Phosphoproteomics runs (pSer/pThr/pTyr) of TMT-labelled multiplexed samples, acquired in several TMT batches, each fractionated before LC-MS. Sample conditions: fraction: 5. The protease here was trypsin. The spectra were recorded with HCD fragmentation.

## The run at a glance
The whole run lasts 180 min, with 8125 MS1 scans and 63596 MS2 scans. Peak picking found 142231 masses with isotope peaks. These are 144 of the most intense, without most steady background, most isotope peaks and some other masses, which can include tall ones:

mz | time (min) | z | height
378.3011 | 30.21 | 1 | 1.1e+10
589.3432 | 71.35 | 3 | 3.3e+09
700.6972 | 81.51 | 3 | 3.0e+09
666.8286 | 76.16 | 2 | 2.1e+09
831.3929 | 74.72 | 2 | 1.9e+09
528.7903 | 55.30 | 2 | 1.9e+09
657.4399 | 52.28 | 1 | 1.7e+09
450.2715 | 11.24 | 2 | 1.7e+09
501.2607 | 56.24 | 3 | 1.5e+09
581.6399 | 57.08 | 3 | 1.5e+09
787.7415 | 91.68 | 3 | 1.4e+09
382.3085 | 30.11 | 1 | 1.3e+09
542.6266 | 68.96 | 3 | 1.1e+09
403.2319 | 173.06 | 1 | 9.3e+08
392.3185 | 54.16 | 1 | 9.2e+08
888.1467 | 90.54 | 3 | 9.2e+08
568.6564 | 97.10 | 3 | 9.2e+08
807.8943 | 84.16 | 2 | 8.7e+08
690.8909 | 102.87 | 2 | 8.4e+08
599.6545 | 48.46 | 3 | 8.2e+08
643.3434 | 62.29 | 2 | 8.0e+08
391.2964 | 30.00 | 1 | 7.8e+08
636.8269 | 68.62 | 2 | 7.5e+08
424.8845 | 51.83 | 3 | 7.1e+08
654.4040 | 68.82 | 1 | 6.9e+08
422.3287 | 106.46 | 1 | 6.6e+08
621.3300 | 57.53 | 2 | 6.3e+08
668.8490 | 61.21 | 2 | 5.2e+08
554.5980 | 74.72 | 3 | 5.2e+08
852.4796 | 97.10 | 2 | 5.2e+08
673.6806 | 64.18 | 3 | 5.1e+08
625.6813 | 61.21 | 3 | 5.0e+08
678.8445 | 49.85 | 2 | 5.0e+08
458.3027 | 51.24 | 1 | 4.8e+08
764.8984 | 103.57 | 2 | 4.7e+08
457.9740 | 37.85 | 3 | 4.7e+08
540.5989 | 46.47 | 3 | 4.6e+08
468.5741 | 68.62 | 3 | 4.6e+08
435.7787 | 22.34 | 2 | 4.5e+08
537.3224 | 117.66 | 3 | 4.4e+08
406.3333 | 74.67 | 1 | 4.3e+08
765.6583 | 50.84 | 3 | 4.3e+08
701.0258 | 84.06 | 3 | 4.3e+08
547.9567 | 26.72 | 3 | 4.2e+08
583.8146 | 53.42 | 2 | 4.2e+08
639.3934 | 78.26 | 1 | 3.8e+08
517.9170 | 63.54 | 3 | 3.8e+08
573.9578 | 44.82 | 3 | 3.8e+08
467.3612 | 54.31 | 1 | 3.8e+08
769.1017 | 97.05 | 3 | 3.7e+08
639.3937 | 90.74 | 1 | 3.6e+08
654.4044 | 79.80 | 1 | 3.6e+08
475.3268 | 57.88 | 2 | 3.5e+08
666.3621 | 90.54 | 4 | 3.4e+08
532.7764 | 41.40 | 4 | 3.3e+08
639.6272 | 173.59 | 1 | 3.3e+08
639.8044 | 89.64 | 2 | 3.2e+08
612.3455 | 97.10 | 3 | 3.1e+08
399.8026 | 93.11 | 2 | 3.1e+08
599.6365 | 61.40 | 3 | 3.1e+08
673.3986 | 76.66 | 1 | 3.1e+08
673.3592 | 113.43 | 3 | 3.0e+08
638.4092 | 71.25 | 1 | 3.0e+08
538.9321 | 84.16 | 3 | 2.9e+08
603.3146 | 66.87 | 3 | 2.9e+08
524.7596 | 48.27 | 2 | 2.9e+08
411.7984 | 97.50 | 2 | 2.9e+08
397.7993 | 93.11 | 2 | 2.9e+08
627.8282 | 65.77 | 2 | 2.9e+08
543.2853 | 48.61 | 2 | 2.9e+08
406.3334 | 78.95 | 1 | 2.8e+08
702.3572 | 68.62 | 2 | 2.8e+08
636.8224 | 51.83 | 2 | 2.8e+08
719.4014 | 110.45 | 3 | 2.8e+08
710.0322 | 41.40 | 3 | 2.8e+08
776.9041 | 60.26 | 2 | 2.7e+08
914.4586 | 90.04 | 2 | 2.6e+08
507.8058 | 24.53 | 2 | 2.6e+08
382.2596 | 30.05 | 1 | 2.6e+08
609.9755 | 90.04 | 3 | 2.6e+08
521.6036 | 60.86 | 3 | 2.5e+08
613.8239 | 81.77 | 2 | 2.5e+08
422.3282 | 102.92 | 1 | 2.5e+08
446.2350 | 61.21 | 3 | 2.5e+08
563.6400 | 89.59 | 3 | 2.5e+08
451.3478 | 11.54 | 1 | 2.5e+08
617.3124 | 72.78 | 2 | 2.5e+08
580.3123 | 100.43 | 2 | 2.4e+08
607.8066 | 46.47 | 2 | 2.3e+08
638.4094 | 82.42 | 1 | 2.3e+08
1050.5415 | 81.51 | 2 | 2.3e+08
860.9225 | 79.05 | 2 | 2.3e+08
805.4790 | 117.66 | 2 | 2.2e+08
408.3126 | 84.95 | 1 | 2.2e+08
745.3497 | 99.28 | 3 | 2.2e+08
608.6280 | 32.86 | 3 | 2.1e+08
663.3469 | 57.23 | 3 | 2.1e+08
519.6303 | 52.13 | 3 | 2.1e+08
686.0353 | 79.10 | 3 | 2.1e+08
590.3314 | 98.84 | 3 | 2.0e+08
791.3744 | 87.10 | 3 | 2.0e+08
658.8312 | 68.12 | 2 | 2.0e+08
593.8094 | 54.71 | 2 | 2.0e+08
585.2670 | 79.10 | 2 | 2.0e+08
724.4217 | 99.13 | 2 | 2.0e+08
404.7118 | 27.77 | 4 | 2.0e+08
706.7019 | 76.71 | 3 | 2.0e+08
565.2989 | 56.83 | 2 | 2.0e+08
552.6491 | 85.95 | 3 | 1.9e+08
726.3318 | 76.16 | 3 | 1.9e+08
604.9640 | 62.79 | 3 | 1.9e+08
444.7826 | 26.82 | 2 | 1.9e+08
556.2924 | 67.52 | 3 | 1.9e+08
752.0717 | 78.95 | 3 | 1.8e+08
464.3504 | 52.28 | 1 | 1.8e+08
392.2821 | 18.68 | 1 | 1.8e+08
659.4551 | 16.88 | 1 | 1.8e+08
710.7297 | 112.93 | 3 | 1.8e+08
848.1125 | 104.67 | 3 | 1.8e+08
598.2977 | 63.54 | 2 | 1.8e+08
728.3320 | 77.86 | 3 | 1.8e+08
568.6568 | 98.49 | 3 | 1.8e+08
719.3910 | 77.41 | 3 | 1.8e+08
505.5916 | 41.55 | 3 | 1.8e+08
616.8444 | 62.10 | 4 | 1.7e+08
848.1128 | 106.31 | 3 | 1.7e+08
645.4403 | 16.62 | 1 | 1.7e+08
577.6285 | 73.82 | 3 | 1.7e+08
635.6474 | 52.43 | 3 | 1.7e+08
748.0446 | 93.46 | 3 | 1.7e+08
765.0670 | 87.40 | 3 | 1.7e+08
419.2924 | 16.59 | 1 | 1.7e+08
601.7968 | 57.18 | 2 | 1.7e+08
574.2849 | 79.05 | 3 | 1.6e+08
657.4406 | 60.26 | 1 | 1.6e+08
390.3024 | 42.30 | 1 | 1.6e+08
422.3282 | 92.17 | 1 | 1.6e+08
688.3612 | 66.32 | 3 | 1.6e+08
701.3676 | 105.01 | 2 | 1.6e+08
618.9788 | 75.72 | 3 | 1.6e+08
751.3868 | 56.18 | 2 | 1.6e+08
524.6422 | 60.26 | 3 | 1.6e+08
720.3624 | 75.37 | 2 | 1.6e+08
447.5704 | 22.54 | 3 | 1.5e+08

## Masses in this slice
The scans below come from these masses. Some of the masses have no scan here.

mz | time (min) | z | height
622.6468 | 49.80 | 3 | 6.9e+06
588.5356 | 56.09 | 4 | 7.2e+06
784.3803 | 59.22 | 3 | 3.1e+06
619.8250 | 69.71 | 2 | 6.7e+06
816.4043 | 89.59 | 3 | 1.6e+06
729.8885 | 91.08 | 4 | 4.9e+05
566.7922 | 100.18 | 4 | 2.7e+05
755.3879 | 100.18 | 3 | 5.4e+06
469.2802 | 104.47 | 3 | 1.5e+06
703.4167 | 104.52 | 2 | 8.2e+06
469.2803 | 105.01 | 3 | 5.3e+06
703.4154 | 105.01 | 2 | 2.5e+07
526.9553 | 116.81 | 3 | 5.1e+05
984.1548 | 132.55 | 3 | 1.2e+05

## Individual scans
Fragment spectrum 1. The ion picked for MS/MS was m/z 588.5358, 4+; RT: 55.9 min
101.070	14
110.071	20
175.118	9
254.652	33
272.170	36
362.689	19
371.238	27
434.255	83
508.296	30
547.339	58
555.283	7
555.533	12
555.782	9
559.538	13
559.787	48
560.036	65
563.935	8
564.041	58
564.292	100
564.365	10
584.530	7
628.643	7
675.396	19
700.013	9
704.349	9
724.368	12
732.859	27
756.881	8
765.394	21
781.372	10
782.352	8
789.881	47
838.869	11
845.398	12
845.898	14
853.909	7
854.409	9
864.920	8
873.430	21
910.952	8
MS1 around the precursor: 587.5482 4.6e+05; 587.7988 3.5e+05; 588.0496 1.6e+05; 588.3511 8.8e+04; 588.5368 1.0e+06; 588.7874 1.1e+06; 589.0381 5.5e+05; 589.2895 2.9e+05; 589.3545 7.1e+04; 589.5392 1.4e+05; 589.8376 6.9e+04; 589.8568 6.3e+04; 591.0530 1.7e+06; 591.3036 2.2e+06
Rank 1: (+304.21)-EIQNGTLRES(+79.97)DSEHVPR
How sure: 60%
Competing matches: (+304.21)-EIQNGT(+79.97)LRESDSEHVPR (confidence 35%)
Identified fragments, taking the likeliest candidate:
parent-H3PO4++++ isotope 564.29
b1 434.26
parent-H3PO4++++ 564.04
b2 547.34
y14-H3PO4++ 789.88
y2 272.17
y4++ 254.65
y4 508.30
y13-H3PO4++ 732.86
y3 371.24
b13-H3PO4++ 873.43
b11-H3PO4++ 765.39
H immonium 110.07
b3 675.40
y6++ 362.69
Q immonium 101.07
y6 724.37
y14++ 838.87
y15-H3PO4++ isotope 854.41
y1 175.12
y12-H3PO4++ 704.35
y15-H3PO4++ 853.91

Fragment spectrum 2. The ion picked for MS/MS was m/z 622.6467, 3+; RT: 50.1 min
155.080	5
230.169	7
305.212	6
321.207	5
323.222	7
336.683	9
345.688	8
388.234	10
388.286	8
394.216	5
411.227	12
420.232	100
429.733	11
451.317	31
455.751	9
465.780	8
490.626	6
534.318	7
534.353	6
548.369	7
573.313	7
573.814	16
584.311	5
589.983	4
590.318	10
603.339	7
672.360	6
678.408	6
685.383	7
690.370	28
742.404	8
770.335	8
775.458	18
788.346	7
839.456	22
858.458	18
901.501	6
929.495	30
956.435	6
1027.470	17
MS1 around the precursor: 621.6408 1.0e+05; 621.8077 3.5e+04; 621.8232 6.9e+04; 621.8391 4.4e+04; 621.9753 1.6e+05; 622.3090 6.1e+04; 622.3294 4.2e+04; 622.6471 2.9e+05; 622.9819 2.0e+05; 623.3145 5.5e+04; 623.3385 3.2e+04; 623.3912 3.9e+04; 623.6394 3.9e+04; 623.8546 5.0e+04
Rank 1: (+304.21)-TQS(+79.97)SPAAPGSM(+15.99)K(+304.21)
How sure: 55%
Competing matches: (+304.21)-TQSS(+79.97)PAAPGSM(+15.99)K(+304.21) (confidence 40%)
Identified fragments, taking the likeliest candidate:
y5++ 420.23
y1 451.32
b7-H3PO4 929.50
b4-H3PO4 690.37
y5 839.46
y5-CH4SO 775.46
b6-H3PO4 858.46
b7 1027.47
y5-H2O++ 411.23
y5-CH4SO++ 388.23
y6++ 455.75
y4 742.40
b4-H2O 770.34
b3-H3PO4 603.34
b4 788.35
b2 534.32
y3 685.38
cleaved tag 305.21
b6 956.44
y4-CH4SO 678.41
y2-CH4SO 534.35
internal PG 155.08
parent-H3PO4+++ 589.98

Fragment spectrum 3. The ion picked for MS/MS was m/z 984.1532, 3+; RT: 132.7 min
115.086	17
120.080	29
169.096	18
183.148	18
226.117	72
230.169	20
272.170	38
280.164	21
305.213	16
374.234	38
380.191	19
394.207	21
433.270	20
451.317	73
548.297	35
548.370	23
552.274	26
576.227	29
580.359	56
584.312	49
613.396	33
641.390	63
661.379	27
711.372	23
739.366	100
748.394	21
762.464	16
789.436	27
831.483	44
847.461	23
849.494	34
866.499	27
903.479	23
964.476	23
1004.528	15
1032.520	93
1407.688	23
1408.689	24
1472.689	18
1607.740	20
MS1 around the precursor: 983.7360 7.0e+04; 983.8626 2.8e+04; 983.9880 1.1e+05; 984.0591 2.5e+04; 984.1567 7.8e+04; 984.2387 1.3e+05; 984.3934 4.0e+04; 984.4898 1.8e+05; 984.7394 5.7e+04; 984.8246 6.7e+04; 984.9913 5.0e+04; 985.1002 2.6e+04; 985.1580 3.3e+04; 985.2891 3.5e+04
Rank 1: (+304.21)-QDLQNEPFSEDPLSVSS(+79.97)LEK(+304.21)
How sure: 85%
Competing matches: (+304.21)-QDLQNEPFSEDPLSVS(+79.97)SLEK(+304.21) (confidence 10%)
Identified fragments, taking the likeliest candidate:
b6 1032.52
y1 451.32
y2 580.36
b2 548.30
y5-H3PO4 849.49
internal PFSED 576.23
F immonium 120.08
b4 789.44
b3 661.38
b5 903.48
b1 433.27
b11 1607.74
y4-H3PO4 762.46
cleaved tag 305.21
a6 1004.53

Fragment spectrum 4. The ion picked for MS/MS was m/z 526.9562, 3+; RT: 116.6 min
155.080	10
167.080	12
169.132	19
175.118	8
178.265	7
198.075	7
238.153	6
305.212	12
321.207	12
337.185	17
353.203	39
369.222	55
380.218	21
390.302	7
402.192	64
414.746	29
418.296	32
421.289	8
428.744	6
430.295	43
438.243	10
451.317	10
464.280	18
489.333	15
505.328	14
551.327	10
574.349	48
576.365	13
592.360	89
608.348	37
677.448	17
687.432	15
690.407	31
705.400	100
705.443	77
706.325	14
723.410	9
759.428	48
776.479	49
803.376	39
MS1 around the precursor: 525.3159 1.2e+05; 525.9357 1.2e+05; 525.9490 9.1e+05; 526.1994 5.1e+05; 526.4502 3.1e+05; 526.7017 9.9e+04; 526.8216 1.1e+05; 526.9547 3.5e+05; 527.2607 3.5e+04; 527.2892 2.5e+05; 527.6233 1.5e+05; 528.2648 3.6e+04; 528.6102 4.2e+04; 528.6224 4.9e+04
Rank 1: (+304.21)-ISSLAPGLS(+79.97)PPR
How sure: 99%
Identified fragments:
y7-H3PO4 705.40
b3 592.36
b4 705.44
y7++ 402.19
y3 369.22
b5 776.48
b3-H2O 574.35
y7-H3PO4++ 353.20
y7 803.38
y6-H3PO4 608.35
b1 418.30
a4 677.45
b4-H2O 687.43
y6 706.33
b2 505.33
cleaved tag 305.21
y4-H3PO4 438.24
y5-H3PO4 551.33
internal PG 155.08
y1 175.12
a1 390.30

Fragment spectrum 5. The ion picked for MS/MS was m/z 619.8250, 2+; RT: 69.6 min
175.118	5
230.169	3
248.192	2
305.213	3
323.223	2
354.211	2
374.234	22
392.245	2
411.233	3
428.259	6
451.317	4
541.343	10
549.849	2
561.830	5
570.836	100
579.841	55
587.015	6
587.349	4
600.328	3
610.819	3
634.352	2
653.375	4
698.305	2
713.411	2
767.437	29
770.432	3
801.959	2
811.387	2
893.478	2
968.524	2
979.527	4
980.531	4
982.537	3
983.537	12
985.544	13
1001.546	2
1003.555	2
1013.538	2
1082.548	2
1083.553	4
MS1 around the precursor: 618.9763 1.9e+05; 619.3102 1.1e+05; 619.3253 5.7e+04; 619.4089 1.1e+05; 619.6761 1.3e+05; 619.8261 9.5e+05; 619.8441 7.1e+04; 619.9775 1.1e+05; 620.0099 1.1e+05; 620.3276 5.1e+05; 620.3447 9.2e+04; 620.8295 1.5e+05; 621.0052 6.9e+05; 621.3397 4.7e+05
Rank 1: (+304.21)-T(+79.97)DPLGPVR
How sure: 55%
Identified fragments:
parent-H3PO4++ 570.84
y5 541.34
y4 428.26
y1 175.12
b3-H3PO4 600.33
parent-H2O++ 610.82
b5-H3PO4 770.43
cleaved tag 305.21
y4-NH3 411.23
b3 698.31
b4-H3PO4 713.41
y3-NH3 354.21
b4 811.39

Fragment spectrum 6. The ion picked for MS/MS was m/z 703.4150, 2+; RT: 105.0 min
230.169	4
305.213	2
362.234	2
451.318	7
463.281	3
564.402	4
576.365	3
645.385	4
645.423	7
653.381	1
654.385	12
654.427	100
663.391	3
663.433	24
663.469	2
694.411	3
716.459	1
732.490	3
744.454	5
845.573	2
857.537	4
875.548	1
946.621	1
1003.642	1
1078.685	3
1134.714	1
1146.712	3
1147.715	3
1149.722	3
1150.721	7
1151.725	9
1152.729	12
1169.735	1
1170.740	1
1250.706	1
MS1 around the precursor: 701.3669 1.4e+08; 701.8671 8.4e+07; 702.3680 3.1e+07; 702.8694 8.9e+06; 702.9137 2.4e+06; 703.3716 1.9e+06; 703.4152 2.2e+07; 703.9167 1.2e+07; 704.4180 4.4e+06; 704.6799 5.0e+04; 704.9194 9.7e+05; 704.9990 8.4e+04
Rank 1: (+304.21)-GTLS(+79.97)VLK(+304.21)
How sure: 99%
Identified fragments:
parent-H3PO4++ 654.43
y1 451.32
b5-H3PO4 744.45
b4-H3PO4 645.39
y2 564.40
b6-H3PO4 857.54
y4-H3PO4 732.49
b3 576.37
parent-H2O++ 694.41
b2 463.28
y3 663.47
cleaved tag 305.21
b1 362.23
y5-H3PO4 845.57
y6-H3PO4 946.62

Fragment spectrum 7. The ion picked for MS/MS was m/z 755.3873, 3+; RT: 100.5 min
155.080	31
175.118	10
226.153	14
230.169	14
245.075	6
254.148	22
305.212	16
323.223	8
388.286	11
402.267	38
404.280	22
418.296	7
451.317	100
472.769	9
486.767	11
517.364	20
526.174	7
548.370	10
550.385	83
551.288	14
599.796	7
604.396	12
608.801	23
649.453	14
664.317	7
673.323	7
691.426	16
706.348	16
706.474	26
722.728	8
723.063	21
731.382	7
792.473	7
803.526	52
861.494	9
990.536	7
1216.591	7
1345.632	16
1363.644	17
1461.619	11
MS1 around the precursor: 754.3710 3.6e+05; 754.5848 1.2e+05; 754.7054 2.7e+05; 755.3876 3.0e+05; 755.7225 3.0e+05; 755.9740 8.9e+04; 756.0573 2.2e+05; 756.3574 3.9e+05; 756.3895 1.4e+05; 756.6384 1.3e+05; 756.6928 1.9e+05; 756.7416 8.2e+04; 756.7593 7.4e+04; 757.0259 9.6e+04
Rank 1: (+304.21)-VLSSTS(+79.97)EEDEPGVVK(+304.21)
How sure: 95%
Identified fragments:
y1 451.32
y2 550.39
y5 803.53
y5++ 402.27
internal PG 155.08
y4 706.47
internal PGV 254.15
b1 404.28
b2 517.36
b10-H3PO4 1363.64
cleaved tag 305.21
b4 691.43
y3 649.45
b3 604.40
b10 1461.62
b6-H3PO4 861.49
parent-H3PO4+++ 722.73
b5 792.47
b7-H3PO4 990.54
internal ED 245.08

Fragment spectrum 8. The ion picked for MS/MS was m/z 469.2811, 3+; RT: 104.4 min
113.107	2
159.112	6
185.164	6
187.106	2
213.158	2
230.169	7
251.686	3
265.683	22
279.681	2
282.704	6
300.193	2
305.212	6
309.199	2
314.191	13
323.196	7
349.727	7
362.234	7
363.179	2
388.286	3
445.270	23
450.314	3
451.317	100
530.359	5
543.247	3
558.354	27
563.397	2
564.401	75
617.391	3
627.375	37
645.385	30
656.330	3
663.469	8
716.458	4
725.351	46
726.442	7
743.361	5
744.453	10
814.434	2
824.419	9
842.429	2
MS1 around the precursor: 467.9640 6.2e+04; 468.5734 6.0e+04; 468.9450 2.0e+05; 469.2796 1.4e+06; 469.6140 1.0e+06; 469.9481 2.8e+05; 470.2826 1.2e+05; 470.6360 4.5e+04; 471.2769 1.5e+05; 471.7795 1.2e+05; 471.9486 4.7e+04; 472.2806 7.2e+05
The same neutral mass as scan 6, at another charge. A modification may sit on another residue here, which would move the fragments between the two sites. Shared peaks include scan 6's b1, y1, y2 and y3.
Rank 1: (+304.21)-GT(+79.97)LSVLK(+304.21)
How sure: 99%
Identified fragments:
y1 451.32
y2 564.40
b4-H2O 725.35
b4-H3PO4 645.39
b3-H3PO4 558.35
b2-H3PO4 445.27
b5-H3PO4 744.45
b5-H2O 824.42
y3 663.47
b1 362.23
y2++ 282.70
internal VL-CO 185.16
internal SV-CO 159.11
cleaved tag 305.21
b4 743.36
b2 543.25
b3 656.33
b5 842.43
internal VL 213.16
a5 814.43
internal SV 187.11

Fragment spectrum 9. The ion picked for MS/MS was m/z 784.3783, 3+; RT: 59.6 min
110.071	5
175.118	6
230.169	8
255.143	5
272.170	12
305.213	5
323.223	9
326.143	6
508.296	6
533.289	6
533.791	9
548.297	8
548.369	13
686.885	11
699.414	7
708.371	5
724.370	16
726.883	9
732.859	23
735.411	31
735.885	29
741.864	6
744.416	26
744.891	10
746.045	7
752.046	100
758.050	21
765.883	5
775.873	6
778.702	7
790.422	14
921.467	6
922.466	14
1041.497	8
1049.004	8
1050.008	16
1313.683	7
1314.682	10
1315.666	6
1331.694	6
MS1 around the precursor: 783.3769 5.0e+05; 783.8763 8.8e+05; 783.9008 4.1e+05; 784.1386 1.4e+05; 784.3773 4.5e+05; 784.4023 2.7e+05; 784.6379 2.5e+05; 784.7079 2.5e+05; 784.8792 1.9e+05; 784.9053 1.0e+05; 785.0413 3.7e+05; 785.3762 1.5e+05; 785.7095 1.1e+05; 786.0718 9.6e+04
Rank 1: (+304.21)-EIQNGTLRES(+79.97)DSEHVPR
How sure: 45%
Competing matches: (+304.21)-EIQNGT(+79.97)LRESDSEHVPR (confidence 30%)
Identified fragments, taking the likeliest candidate:
y13-H3PO4++ 732.86
y6 724.37
y2 272.17
parent-NH3+++ 778.70
y1 175.12
y4 508.30
H immonium 110.07
y2-NH3 255.14
cleaved tag 305.21

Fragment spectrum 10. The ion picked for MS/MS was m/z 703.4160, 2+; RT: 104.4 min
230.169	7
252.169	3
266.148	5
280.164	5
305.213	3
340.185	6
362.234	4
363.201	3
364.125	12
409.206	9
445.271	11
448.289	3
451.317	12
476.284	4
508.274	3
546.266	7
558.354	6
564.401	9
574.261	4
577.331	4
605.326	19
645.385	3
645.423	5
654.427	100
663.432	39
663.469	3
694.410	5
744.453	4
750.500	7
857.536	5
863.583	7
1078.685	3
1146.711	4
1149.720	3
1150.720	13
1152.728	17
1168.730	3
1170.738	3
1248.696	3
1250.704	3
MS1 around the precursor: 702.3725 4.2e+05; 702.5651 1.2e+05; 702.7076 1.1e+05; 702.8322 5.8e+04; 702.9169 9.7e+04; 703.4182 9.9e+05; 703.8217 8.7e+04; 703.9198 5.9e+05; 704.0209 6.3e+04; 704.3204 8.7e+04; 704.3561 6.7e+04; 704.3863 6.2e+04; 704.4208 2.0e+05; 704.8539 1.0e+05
The same precursor as scan 6. A modification may sit on another residue here, which would move the fragments between the two sites. Recurring here: that scan's b1, y1, y2 and y3.
Rank 1: (+304.21)-GT(+79.97)LSVLK(+304.21)
How sure: 99%
Identified fragments:
parent-H3PO4++ 654.43
y1 451.32
b2-H3PO4 445.27
y2 564.40
y5 863.58
y4 750.50
b3-H3PO4 558.35
parent-H2O++ 694.41
b6-H3PO4 857.54
b5-H3PO4 744.45
b1 362.23
y3 663.47
cleaved tag 305.21
b4-H3PO4 645.39

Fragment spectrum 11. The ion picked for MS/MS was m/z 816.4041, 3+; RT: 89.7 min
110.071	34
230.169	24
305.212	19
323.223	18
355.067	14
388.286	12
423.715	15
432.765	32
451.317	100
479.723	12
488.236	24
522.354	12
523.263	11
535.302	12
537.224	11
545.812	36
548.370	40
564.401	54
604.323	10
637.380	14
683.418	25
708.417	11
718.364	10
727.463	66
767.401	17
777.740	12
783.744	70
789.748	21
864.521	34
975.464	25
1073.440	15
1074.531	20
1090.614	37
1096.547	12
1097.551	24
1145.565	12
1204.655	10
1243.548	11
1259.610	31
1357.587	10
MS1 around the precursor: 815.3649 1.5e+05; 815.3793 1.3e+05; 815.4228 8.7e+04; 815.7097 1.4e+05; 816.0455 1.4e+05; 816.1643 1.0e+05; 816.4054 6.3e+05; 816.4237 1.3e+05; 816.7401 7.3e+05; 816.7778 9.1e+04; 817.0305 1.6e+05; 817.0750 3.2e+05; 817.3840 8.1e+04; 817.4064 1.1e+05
Rank 1: (+304.21)-TES(+79.97)NQEVANPEHYIK(+304.21)
How sure: 90%
Competing matches: (+304.21)-T(+79.97)ESNQEVANPEHYIK(+304.21) (confidence 5%)
Identified fragments, taking the likeliest candidate:
y1 451.32
parent-H3PO4+++ 783.74
y3 727.46
y2 564.40
y6 1090.61
y6++ 545.81
y4 864.52
H immonium 110.07
y4++ 432.77
b9-H3PO4 1259.61
b6-H3PO4 975.46
b7-H3PO4 1074.53
cleaved tag 305.21
b6 1073.44
b2 535.30
b8-H3PO4 1145.57
b8 1243.55
b9 1357.59
b3-H3PO4 604.32
y7 1204.66
b4-H3PO4 718.36

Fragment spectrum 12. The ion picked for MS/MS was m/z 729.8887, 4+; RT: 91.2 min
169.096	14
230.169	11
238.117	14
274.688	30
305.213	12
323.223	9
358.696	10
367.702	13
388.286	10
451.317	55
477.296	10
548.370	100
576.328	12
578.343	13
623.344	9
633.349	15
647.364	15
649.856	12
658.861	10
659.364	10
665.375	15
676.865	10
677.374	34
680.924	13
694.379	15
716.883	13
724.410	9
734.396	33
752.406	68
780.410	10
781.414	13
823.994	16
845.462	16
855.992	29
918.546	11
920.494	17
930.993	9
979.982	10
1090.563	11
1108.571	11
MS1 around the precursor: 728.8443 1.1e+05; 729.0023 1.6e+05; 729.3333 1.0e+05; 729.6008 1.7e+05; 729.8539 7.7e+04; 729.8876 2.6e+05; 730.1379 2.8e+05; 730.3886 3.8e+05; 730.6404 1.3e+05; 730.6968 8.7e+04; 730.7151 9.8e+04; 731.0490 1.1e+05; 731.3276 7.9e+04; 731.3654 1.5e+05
Rank 1: (+304.21)-TATSSPASTPLS(+79.97)PM(+15.99)RLPATTPK(+304.21)
How sure: 75%
Competing matches: (+304.21)-TATSSPASTPLSPM(+15.99)RLPATT(+79.97)PK(+304.21) (confidence 5%)
Identified fragments, taking the likeliest candidate:
y2 548.37
b5 752.41
y1 451.32
b5-H2O 734.40
y2++ 274.69
y13-H3PO4++ 855.99
b7 920.49
b4 665.38
b4-H2O 647.36
internal PA 169.10
b3 578.34
cleaved tag 305.21
y6 918.55
b9 1108.57
b9-H2O 1090.56
b2 477.30
a5 724.41

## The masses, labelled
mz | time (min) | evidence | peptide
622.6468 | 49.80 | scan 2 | (+304.21)-TQS(+79.97)SPAAPGSM(+15.99)K(+304.21) (site uncertain)
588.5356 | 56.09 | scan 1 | (+304.21)-EIQNGTLRES(+79.97)DSEHVPR (site uncertain)
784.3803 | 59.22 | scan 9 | (+304.21)-EIQNGTLRES(+79.97)DSEHVPR (only a guess)
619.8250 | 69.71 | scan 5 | (+304.21)-T(+79.97)DPLGPVR (uncertain)
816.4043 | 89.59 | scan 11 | (+304.21)-TES(+79.97)NQEVANPEHYIK(+304.21) (site uncertain)
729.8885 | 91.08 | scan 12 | (+304.21)-TATSSPASTPLS(+79.97)PM(+15.99)RLPATTPK(+304.21) (uncertain)
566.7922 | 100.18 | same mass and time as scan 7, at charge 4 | (+304.21)-VLSSTS(+79.97)EEDEPGVVK(+304.21)
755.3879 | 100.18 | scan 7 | (+304.21)-VLSSTS(+79.97)EEDEPGVVK(+304.21)
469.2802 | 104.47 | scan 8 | (+304.21)-GT(+79.97)LSVLK(+304.21)
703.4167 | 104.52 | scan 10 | (+304.21)-GT(+79.97)LSVLK(+304.21)
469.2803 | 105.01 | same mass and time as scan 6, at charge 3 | (+304.21)-GTLS(+79.97)VLK(+304.21)
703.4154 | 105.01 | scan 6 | (+304.21)-GTLS(+79.97)VLK(+304.21)
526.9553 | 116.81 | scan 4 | (+304.21)-ISSLAPGLS(+79.97)PPR
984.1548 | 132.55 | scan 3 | (+304.21)-QDLQNEPFSEDPLSVSS(+79.97)LEK(+304.21) (site uncertain)